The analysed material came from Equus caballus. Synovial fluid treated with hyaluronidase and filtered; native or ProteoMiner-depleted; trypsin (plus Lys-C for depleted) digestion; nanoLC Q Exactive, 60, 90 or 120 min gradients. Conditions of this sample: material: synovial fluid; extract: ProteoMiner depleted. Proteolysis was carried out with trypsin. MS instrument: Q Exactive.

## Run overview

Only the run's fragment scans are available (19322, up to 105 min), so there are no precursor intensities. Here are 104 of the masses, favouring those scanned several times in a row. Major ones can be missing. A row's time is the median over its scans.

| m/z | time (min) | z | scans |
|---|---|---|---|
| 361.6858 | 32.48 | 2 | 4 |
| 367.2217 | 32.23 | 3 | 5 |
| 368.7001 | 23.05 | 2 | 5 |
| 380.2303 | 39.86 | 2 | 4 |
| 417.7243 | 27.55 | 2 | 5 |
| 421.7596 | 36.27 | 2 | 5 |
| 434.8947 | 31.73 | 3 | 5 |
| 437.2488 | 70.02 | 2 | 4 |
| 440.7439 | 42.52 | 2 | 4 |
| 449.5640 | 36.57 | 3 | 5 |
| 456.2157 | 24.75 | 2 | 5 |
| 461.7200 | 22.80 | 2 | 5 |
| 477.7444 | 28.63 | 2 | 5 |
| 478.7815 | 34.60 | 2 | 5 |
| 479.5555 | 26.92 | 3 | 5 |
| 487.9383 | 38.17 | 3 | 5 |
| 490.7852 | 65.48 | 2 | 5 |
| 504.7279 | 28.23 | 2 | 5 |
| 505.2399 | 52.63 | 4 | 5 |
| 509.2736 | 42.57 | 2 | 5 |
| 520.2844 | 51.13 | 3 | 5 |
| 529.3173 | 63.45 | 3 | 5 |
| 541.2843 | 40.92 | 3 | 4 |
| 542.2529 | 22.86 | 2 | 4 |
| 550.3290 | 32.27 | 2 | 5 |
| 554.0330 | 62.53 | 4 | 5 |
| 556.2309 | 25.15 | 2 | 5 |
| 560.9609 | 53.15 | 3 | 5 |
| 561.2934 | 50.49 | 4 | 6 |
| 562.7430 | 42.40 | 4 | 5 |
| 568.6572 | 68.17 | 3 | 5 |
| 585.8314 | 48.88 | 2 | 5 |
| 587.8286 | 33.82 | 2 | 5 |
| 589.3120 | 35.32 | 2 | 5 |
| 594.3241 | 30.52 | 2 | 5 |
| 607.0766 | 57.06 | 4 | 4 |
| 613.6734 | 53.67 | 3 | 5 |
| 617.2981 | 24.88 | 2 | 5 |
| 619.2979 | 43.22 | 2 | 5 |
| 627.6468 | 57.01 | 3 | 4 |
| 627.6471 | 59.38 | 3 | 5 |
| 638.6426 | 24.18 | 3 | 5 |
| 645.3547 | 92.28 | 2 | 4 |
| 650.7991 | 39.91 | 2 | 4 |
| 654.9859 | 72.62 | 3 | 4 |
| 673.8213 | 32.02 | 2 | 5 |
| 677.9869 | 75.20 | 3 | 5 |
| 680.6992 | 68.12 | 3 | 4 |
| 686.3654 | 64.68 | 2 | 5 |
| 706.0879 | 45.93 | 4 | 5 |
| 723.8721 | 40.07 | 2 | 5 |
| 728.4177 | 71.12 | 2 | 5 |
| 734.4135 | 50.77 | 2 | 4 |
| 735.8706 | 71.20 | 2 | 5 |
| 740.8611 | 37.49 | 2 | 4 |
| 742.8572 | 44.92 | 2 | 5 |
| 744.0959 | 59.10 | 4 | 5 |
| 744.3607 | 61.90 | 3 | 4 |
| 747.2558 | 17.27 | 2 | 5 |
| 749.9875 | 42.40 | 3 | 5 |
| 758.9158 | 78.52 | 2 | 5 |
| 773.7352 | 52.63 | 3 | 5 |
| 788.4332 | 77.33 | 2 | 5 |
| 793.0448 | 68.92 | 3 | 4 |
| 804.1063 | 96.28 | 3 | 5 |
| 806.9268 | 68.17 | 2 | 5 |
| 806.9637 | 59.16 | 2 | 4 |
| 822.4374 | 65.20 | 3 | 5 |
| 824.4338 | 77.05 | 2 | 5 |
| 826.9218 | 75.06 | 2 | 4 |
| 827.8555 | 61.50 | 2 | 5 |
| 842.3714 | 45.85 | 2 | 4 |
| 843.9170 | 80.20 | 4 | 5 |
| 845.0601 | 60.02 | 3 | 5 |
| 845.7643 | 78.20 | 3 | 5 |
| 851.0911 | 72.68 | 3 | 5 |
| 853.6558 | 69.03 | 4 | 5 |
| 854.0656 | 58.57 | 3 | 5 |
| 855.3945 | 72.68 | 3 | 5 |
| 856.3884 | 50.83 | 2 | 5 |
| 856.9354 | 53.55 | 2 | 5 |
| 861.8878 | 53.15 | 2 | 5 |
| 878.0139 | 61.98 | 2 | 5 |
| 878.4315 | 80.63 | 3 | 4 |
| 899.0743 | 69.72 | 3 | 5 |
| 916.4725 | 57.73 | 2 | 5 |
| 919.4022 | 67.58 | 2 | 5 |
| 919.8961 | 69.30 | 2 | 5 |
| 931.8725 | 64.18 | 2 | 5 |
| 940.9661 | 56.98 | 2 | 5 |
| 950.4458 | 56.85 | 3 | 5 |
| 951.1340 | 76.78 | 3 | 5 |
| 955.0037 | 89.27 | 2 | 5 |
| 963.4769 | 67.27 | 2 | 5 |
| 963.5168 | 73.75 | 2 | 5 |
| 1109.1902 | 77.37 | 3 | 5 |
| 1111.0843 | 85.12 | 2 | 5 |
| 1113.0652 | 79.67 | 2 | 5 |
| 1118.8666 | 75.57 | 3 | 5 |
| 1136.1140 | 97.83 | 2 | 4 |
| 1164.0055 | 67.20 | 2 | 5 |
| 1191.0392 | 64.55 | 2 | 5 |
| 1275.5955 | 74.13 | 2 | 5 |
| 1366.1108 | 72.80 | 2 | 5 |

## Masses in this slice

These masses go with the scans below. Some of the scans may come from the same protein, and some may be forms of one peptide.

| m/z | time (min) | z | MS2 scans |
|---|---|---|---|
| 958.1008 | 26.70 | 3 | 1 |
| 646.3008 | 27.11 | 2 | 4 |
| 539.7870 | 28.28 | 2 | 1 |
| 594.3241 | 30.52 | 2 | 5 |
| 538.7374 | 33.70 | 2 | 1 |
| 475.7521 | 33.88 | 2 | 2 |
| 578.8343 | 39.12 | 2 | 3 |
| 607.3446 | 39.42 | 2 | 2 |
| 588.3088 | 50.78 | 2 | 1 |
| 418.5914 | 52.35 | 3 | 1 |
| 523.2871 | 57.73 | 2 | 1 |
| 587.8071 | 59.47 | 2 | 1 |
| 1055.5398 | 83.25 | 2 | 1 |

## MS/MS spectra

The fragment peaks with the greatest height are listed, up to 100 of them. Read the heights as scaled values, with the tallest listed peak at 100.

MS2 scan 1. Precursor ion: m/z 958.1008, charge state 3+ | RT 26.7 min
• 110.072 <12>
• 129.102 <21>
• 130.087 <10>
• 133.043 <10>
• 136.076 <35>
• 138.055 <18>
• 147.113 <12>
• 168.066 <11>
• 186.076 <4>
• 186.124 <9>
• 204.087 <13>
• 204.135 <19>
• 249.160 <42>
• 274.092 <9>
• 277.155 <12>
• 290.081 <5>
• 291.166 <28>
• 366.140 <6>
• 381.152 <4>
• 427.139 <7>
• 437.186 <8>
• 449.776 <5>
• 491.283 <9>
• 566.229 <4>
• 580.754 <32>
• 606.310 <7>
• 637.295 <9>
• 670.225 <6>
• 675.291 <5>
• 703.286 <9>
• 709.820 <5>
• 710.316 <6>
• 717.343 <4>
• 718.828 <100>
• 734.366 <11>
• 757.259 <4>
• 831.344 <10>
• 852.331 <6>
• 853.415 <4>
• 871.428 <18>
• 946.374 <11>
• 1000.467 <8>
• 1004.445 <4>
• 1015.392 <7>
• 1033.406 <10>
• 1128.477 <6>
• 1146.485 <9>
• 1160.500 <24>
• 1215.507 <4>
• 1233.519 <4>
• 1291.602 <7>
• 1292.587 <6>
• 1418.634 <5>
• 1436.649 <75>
Sequences that fit: unassigned

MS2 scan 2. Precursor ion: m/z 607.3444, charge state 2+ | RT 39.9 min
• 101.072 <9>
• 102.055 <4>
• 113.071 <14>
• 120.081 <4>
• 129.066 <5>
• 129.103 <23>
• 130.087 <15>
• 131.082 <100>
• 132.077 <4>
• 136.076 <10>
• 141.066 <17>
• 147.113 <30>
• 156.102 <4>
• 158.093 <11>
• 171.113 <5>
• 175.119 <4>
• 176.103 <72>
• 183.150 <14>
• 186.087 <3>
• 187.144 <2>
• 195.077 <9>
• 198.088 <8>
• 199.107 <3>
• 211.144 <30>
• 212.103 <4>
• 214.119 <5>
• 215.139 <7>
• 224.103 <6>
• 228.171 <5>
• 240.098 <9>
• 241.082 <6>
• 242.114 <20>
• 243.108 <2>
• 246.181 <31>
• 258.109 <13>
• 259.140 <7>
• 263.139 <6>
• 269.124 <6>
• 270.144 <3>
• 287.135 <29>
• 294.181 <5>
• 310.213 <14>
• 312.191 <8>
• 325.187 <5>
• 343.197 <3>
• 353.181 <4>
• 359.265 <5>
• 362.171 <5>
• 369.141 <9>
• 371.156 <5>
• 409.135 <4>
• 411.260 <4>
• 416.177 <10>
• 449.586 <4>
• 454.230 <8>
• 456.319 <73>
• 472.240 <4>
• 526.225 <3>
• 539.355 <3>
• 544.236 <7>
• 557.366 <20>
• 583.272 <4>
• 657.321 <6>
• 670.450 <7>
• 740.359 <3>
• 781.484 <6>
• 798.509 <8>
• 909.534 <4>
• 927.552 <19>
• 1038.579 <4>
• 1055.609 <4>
Sequences that fit: {"(+57.02)-TQEQLTPLVK": "fairly high, 90%"}
From: Apolipoprotein A-II (APOA2, P83704)
Interpreted peaks: 101.072 imm Q | 102.055 imm E | 129.103 y1-H2O | 130.087 y1-NH3 | 131.082 a1 | 147.113 y1 | 171.113 int TP-CO | 183.150 int PL-CO | 187.144 int LT-CO | 199.107 int TP | 211.144 int PL | 215.139 int LT | 228.171 y2-H2O | 240.098 int QE-H2O | 246.181 y2 | 258.109 int QE | 259.140 a2 | 269.124 b2-H2O | 287.135 b2 | 294.181 int LTP-H2O | 310.213 int PLV | 312.191 int LTP | 325.187 int QLT-H2O | 343.197 int QLT | 359.265 y3 | 411.260 int TPLV | 416.177 b3 | 456.319 y4 | 472.240 int EQLT | 526.225 b4-H2O | 539.355 y5-H2O | 544.236 b4 | 557.366 y5 | 657.321 b5 | 670.450 y6 | 740.359 b6-H2O | 781.484 y7-NH3 | 798.509 y7 | 909.534 y8-H2O | 927.552 y8 | 1038.579 y9-NH3 | 1055.609 y9

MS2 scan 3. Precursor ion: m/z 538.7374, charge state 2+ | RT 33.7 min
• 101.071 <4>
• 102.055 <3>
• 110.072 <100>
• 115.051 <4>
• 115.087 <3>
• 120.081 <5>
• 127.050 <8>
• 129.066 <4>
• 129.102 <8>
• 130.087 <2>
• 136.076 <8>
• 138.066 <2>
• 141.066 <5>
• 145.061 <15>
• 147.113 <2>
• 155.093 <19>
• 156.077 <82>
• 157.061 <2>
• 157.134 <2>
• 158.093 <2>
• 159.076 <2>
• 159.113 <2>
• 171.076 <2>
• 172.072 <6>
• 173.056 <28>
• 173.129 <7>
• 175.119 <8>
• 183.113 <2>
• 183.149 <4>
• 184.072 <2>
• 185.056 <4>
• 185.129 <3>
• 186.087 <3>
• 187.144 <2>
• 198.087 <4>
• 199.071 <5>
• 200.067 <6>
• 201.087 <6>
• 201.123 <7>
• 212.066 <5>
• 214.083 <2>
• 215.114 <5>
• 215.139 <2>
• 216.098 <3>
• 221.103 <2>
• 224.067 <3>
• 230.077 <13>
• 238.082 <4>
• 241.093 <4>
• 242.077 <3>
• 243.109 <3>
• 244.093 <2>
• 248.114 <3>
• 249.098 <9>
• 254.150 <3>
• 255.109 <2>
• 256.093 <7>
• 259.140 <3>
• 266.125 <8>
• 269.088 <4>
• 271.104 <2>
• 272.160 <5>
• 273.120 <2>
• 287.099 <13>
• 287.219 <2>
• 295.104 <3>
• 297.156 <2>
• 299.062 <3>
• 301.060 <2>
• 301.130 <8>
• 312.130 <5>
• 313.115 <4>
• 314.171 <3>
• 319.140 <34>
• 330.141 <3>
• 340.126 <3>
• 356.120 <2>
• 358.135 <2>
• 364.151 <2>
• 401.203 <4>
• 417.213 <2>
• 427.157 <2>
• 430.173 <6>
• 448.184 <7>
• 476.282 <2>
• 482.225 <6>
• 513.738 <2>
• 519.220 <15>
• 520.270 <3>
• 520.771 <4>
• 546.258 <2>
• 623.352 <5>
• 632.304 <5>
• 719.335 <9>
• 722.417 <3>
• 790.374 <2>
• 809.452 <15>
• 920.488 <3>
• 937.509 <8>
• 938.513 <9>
Sequences that fit: {"DGGGASLAEYH": "high, 99%"}
From: Apolipoprotein A-I (APOA1, A0A9L0RR06)
Interpreted peaks: 101.071 int GA-CO | 102.055 imm E | 110.072 imm H | 115.051 int GG | 129.066 int GA | 136.076 imm Y | 138.066 y1-H2O | 141.066 int AS-H2O | 145.061 a2 | 156.077 y1 | 157.134 int LA-CO | 159.076 int AS | 172.072 int GGG | 173.056 b2 | 173.129 int SL-CO | 183.113 int SL-H2O | 185.129 int LA | 186.087 int GGA | 198.087 int GAS-H2O | 201.087 int AE | 201.123 int SL | 212.066 b3-H2O | 216.098 int GAS | 230.077 b3 | 243.109 int GGGA | 254.150 int ASL-H2O | 269.088 b4-H2O | 272.160 int ASL | 273.120 int GGAS | 287.099 b4 | 301.130 y2-H2O | 314.171 int LAE | 319.140 y2 | 330.141 a5 | 340.126 b5-H2O | 358.135 b5 | 364.151 int AEY | 401.203 int SLAE | 427.157 b6-H2O | 430.173 y3-H2O | 448.184 y3 | 519.220 y4 | 632.304 y5 | 719.335 y6 | 790.374 y7

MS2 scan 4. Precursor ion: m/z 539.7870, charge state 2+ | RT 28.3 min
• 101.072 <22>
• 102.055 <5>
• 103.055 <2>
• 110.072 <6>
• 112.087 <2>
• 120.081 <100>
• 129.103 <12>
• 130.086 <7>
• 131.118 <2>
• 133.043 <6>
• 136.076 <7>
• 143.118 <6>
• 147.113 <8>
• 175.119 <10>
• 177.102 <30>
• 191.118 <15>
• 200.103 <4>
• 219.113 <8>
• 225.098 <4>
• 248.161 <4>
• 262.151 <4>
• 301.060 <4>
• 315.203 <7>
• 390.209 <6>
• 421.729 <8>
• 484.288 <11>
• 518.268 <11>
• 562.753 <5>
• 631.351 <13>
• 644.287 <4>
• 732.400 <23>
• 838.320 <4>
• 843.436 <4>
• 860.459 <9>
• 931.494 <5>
Sequences that fit: {"FAQTLQQSR": "high, 99%"}
From: Transitional endoplasmic reticulum ATPase (VCP, A0A3Q2HWP9)
Interpreted peaks: 101.072 imm Q | 112.087 imm R-NH3 | 120.081 imm F | 175.119 y1 | 191.118 a2 | 200.103 int AQ | 219.113 b2 | 262.151 y2 | 390.209 y3 | 421.729 y7-H2O^2 | 518.268 y4 | 631.351 y5 | 732.400 y6 | 843.436 y7-NH3 | 860.459 y7 | 931.494 y8

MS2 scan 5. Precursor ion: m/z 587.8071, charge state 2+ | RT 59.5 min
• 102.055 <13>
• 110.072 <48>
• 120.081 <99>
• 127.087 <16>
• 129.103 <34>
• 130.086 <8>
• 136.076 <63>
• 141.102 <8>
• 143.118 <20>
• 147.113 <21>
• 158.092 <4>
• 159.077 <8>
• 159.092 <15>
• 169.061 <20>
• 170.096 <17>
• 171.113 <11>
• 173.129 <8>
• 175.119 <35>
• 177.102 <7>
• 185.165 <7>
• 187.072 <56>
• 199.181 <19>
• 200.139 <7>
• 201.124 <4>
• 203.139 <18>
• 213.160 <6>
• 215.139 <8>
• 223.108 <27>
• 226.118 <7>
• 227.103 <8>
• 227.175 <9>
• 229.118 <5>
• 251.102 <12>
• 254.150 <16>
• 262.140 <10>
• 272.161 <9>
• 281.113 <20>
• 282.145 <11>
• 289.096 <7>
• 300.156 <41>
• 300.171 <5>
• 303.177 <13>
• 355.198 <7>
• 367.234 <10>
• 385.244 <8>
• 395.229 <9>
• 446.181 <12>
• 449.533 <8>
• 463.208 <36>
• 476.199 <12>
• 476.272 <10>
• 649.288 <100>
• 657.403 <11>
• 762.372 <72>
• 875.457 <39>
Sequences that fit: {"EGLLLWC(+57.02)QR": "high, 99%"}
From: F-actin cross-linking protein (ACTN4, A0A3Q2I5S8)
Interpreted peaks: 102.055 a1 | 143.118 int GL-CO | 158.092 y1-NH3 | 159.077 a2 | 159.092 imm W | 169.061 b2-H2O | 171.113 int GL | 175.119 y1 | 187.072 b2 | 199.181 int LL-CO | 227.175 int LL | 272.161 a3 | 282.145 b3-H2O | 289.096 int C(+57.02)Q | 300.156 b3 | 300.171 int LW | 303.177 y2 | 395.229 b4-H2O | 446.181 y3-NH3 | 463.208 y3 | 649.288 y4 | 762.372 y5 | 875.457 y6

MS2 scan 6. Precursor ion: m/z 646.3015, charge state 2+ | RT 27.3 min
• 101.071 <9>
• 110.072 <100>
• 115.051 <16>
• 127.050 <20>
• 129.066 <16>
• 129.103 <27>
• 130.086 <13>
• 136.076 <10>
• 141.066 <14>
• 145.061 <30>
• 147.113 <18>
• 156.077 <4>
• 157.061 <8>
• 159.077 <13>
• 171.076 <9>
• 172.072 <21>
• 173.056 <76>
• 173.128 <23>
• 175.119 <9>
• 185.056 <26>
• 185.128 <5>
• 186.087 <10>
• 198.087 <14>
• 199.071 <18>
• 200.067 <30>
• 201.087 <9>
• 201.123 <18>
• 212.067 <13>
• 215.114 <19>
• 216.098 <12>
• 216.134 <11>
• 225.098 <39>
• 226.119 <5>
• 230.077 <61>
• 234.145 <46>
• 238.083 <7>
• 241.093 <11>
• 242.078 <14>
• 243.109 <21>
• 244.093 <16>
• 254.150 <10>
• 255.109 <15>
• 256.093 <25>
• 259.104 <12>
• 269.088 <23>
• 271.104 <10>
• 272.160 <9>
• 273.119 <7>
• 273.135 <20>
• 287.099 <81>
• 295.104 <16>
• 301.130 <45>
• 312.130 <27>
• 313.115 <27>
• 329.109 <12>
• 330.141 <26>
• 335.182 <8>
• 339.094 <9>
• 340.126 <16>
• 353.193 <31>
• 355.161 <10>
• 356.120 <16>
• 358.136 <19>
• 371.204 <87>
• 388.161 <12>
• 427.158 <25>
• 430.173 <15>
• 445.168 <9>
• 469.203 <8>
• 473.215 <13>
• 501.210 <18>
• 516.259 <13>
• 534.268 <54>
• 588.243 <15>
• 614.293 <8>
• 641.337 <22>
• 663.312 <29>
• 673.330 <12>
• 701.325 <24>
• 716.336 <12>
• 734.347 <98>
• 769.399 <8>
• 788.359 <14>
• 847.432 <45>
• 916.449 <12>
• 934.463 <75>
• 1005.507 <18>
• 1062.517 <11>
Against scan 3, this peptide measures about 215.13 Da heavier. Shared peaks include that scan's b2, b3, b4 and b5. Moved by the same mass: scan 3's y1 to 371.204 (y3 here), y2 to 534.268 (y4 here), y3 to 663.312 (y5 here), y4 to 734.347 (y6 here), y5 to 847.432 (y7 here).
Sequences that fit: {"DGGGASLAEYHSK": "high, 99%"}
From: Apolipoprotein A-I (APOA1, A0A9L0RR06)
Interpreted peaks: 101.071 int GA-CO | 110.072 imm H | 115.051 int GG | 129.066 int GA | 129.103 y1-H2O | 130.086 y1-NH3 | 136.076 imm Y | 141.066 int AS-H2O | 145.061 a2 | 147.113 y1 | 159.077 int AS | 172.072 int GGG | 173.056 b2 | 173.128 int SL-CO | 185.128 int LA | 186.087 int GGA | 198.087 int GAS-H2O | 201.087 int AE | 201.123 int SL | 212.067 b3-H2O | 216.098 int GAS | 216.134 y2-H2O | 225.098 int HS | 230.077 b3 | 234.145 y2 | 243.109 int GGGA | 254.150 int ASL-H2O | 259.104 a4 | 269.088 b4-H2O | 272.160 int ASL | 273.119 int GGAS | 273.135 int YH-CO | 287.099 b4 | 301.130 int YH | 330.141 a5 | 340.126 b5-H2O | 353.193 y3-H2O | 358.136 b5 | 371.204 y3 | 388.161 int YHS | 427.158 b6-H2O | 430.173 int EYH | 445.168 b6 | 501.210 int AEYH | 516.259 y4-H2O | 534.268 y4 | 663.312 y5 | 716.336 y6-H2O | 734.347 y6 | 847.432 y7 | 916.449 y8-H2O | 934.463 y8 | 1005.507 y9 | 1062.517 y10

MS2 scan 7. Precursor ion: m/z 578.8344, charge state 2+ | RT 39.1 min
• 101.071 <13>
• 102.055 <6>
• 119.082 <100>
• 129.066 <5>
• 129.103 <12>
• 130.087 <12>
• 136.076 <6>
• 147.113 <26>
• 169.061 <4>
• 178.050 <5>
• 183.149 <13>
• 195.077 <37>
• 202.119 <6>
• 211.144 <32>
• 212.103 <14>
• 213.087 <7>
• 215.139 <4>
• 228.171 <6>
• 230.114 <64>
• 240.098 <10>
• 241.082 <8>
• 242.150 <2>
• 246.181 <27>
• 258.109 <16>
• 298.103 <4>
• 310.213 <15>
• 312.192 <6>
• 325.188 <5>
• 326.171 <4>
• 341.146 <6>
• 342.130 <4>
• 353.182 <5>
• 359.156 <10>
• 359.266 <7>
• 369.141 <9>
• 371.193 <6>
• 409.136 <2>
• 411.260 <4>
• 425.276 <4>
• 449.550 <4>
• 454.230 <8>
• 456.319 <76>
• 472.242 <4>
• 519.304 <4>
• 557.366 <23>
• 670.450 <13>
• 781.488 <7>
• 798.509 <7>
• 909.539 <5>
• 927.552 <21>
Compared with scan 2, the neutral mass is about 57.02 Da lighter. Recurring here: scan 2's y1, y2, y3, y4, y5, y6, y7 and y8. Shifted by that mass: that scan's b2 to 230.114, b3 to 359.156.
Sequences that fit: {"TQEQLTPLVK": "high, 99%"}
From: Apolipoprotein A-II (APOA2, P83704)
Interpreted peaks: 101.071 imm Q | 102.055 imm E | 129.103 y1-H2O | 130.087 y1-NH3 | 147.113 y1 | 183.149 int PL-CO | 202.119 a2 | 211.144 int PL | 212.103 b2-H2O | 213.087 b2-NH3 | 215.139 int LT | 228.171 y2-H2O | 230.114 b2 | 240.098 int QE-H2O | 242.150 int QL | 246.181 y2 | 258.109 int QE | 310.213 int PLV | 312.192 int LTP | 341.146 b3-H2O | 342.130 b3-NH3 | 353.182 int EQL-H2O | 359.156 b3 | 359.266 y3 | 371.193 int EQL | 411.260 int TPLV | 425.276 int LTPL | 456.319 y4 | 472.242 int EQLT | 519.304 y9-H2O^2 | 557.366 y5 | 670.450 y6 | 781.488 y7-NH3 | 798.509 y7 | 909.539 y8-H2O | 927.552 y8

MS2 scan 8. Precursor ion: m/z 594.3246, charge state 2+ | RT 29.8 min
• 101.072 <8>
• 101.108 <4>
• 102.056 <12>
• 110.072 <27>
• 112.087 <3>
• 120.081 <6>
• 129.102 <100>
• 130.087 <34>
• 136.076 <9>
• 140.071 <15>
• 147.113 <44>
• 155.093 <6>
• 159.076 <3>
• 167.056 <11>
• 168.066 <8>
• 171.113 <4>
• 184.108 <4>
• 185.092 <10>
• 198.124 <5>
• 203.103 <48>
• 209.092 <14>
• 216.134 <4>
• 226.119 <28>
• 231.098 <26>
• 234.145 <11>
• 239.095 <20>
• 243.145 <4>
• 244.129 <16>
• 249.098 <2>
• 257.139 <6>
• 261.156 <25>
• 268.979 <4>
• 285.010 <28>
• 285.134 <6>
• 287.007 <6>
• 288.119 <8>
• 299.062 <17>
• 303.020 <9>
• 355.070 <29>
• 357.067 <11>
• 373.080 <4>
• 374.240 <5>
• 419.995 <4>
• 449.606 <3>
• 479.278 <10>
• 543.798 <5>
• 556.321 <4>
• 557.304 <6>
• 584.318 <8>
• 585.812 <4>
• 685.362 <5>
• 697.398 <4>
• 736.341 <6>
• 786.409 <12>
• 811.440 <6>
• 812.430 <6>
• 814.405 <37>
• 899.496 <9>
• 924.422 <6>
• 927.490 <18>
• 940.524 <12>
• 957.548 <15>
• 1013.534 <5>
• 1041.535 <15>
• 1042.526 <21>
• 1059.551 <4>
Sequences that fit: {"KDNKQEAINK": "high, 99%"}
From: Beta-defensin (A0A3Q2HBB8)
Interpreted peaks: 101.072 imm Q | 101.108 a1 | 102.056 imm E | 129.102 y1-H2O | 130.087 y1-NH3 | 147.113 y1 | 216.134 a2 | 226.119 b2-H2O | 243.145 y2-H2O | 244.129 b2 | 261.156 y2 | 374.240 y3 | 585.812 p-NH3^2 | 786.409 a7 | 814.405 b7 | 899.496 a8 | 927.490 b8 | 1013.534 a9 | 1041.535 b9 | 1042.526 y9-NH3 | 1059.551 y9

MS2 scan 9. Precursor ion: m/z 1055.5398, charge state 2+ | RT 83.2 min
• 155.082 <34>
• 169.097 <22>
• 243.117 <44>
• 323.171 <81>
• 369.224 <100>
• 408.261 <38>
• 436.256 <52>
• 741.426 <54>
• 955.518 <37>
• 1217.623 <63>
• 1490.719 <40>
Sequences that fit: {"(+42.01)-AAPGPALC(+57.02)LFDVDGTLTPPR": "fairly high, 90%"}
From: Phosphomannomutase (PMM2, A0A9L0S2J6)
Interpreted peaks: 155.082 int PG | 169.097 int AP | 323.171 int APGP | 369.224 y3 | 436.256 int PGPAL | 741.426 y7 | 955.518 y9 | 1217.623 y11 | 1490.719 y13

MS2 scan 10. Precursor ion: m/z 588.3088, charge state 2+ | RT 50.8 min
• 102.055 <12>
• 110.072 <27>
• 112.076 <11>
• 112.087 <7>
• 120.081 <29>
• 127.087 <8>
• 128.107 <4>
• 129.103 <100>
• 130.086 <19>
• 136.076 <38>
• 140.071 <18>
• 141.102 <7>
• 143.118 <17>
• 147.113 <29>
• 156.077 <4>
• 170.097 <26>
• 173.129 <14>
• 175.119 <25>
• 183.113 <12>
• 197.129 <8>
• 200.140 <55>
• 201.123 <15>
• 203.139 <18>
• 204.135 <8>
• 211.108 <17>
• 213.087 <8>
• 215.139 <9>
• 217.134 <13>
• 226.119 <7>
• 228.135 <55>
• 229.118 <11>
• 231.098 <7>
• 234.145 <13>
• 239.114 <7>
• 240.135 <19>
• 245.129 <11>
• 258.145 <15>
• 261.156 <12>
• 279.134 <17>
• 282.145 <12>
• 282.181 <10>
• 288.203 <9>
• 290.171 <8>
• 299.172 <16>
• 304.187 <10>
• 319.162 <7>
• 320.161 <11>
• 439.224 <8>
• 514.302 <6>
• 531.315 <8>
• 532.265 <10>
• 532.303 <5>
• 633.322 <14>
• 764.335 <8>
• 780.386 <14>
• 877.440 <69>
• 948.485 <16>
Sequences that fit: {"NLAPFSEELR": "high, 99%"}
From: Apolipoprotein A-I (APOA1, A0A9L0RR06)
Interpreted peaks: 102.055 imm E | 112.087 imm R-NH3 | 120.081 imm F | 175.119 y1 | 200.140 a2 | 211.108 b2-NH3 | 228.135 b2 | 282.145 b3-NH3 | 282.181 int LAP | 288.203 y2 | 299.172 b3 | 439.224 y7^2 | 633.322 y5 | 780.386 y6 | 877.440 y7 | 948.485 y8

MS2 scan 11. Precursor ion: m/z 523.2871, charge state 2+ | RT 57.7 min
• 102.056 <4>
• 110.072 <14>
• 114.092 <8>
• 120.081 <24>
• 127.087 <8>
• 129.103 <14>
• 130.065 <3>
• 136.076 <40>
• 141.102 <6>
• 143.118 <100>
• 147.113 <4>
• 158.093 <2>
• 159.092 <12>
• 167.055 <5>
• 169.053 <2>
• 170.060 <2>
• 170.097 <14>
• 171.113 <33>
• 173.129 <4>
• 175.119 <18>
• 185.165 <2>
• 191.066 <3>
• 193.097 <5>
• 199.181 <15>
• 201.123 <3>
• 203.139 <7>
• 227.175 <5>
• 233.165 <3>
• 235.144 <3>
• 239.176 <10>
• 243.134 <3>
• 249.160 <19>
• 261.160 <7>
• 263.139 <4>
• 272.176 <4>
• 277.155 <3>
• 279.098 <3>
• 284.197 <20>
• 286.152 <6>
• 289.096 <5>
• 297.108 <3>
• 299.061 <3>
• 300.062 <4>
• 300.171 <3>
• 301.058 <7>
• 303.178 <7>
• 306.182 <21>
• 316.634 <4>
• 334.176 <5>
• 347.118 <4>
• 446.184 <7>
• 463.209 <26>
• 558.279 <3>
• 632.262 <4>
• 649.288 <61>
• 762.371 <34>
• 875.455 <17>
Relative to scan 5, this peptide measures about 129.04 Da lighter. The peaks in common include scan 5's y1, y2, y3, y4, y5 and y6. Moved by the same mass: that scan's b3 to 171.113 (b2 here).
Sequences that fit: {"GLLLWC(+57.02)QR": "high, 99%"}
From: F-actin cross-linking protein (ACTN4, A0A3Q2I5S8)
Interpreted peaks: 143.118 a2 | 158.093 y1-NH3 | 159.092 imm W | 171.113 b2 | 175.119 y1 | 199.181 int LL-CO | 227.175 int LL | 272.176 int LW-CO | 284.197 b3 | 286.152 y2-NH3 | 289.096 int C(+57.02)Q | 300.171 int LW | 303.178 y2 | 316.634 y4-NH3^2 | 347.118 int WC(+57.02) | 446.184 y3-NH3 | 463.209 y3 | 632.262 y4-NH3 | 649.288 y4 | 762.371 y5 | 875.455 y6

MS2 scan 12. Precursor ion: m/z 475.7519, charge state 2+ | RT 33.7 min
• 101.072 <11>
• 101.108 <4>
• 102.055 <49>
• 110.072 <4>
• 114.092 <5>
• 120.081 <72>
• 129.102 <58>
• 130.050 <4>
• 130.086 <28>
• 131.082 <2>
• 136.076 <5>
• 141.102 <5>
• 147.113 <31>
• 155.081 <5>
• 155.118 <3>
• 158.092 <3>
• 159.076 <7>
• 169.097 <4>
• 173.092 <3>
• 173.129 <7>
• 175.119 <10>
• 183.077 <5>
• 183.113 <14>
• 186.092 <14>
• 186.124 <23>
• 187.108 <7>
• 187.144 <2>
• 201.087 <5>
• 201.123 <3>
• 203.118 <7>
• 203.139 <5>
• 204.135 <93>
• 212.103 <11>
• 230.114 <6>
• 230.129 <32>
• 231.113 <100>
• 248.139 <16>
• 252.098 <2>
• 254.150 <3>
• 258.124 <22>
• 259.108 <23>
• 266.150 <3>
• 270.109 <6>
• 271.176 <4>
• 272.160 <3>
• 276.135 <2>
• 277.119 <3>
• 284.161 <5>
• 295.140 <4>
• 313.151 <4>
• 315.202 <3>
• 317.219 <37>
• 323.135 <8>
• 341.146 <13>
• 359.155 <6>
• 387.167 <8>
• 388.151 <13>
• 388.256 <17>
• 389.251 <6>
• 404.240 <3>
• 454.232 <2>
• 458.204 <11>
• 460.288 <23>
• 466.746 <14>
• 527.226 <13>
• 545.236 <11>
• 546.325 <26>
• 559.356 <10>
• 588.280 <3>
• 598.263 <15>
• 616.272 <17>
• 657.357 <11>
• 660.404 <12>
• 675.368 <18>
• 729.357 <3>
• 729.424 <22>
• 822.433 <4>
Sequences that fit: {"QFEASALGK": "high, 99%"}
From: Apolipoprotein A-I (APOA1, A0A9L0RR06)
Interpreted peaks: 101.072 a1 | 101.108 imm K | 102.055 imm E | 120.081 imm F | 129.102 y1-H2O | 130.086 y1-NH3 | 131.082 int AS-CO | 147.113 y1 | 159.076 int AS | 173.092 int EA-CO | 183.077 int EA-H2O | 186.124 y2-H2O | 187.108 y2-NH3 | 201.087 int EA | 204.135 y2 | 212.103 int ASA-H2O | 230.114 int ASA | 248.139 a2 | 254.150 int SAL-H2O | 258.124 b2-H2O | 259.108 b2-NH3 | 272.160 int SAL | 276.135 b2 | 277.119 int FE | 317.219 y3 | 359.155 int EASA | 387.167 b3-H2O | 388.151 b3-NH3 | 388.256 y4 | 458.204 b4-H2O | 466.746 p-H2O^2 | 545.236 b5-H2O | 546.325 y6 | 616.272 b6-H2O | 657.357 y7-H2O | 675.368 y7 | 729.357 b7-H2O | 822.433 y8

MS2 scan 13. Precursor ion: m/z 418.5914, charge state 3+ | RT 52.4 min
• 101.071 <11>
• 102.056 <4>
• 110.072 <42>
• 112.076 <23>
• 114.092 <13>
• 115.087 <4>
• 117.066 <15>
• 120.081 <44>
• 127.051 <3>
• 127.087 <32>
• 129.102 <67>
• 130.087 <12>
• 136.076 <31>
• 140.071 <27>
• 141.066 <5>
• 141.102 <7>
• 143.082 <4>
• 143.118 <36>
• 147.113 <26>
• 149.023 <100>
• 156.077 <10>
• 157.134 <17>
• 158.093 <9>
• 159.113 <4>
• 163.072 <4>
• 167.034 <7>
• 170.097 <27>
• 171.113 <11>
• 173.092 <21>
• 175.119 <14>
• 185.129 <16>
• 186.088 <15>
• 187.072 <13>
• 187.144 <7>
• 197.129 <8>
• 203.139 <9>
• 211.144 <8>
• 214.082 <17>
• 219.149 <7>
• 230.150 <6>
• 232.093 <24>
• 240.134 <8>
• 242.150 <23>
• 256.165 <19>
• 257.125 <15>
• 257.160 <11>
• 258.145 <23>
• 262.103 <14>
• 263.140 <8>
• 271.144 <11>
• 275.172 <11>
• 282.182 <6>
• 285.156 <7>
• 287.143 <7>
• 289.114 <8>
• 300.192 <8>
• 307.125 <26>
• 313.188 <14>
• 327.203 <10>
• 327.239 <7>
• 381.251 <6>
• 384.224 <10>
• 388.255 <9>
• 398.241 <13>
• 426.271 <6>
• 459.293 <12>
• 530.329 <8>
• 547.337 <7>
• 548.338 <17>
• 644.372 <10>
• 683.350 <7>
Sequences that fit: {"LAAVAAINAAIQK": "high, 99%"}
From: Ras GTPase-activating-like protein IQGAP1 (IQGAP1, A0A9L0TPB9)
Interpreted peaks: 101.071 imm Q | 129.102 y1-H2O | 130.087 y1-NH3 | 147.113 y1 | 157.134 a2 | 185.129 b2 | 230.150 y4^2 | 256.165 b3 | 257.160 y2-H2O | 258.145 y2-NH3 | 275.172 y2 | 388.255 y3 | 426.271 b5 | 459.293 y4 | 530.329 y5 | 644.372 y6

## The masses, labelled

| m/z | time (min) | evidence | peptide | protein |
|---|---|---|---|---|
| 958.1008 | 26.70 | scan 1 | unlabelled | - |
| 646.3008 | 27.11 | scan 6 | DGGGASLAEYHSK | APOA1 |
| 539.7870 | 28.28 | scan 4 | FAQTLQQSR | VCP |
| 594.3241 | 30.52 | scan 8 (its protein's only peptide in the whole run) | KDNKQEAINK | Beta-defensin (A0A3Q2HBB8) (rests on one peptide) |
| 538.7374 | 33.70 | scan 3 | DGGGASLAEYH | APOA1 |
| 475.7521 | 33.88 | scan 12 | QFEASALGK | APOA1 |
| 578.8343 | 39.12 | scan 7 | TQEQLTPLVK | APOA2 |
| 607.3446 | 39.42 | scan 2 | (+57.02)-TQEQLTPLVK | APOA2 |
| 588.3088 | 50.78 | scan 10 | NLAPFSEELR | APOA1 |
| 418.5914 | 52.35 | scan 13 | LAAVAAINAAIQK | IQGAP1 |
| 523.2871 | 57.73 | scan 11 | GLLLWC(+57.02)QR | ACTN4 |
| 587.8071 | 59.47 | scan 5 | EGLLLWC(+57.02)QR | ACTN4 |
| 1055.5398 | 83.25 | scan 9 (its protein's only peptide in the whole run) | (+42.01)-AAPGPALC(+57.02)LFDVDGTLTPPR | PMM2 (rests on one peptide) |

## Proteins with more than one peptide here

- Scans 3, 6, 10 and 12: 4 peptides of Apolipoprotein A-I (APOA1, A0A9L0RR06). These scans cover residues 55-63, 170-179 and 191-203 of its 251 residues.
- Scans 5 and 11: 2 peptides of F-actin cross-linking protein (ACTN4, A0A3Q2I5S8). These scans cover residues 167-175 of its 906 residues.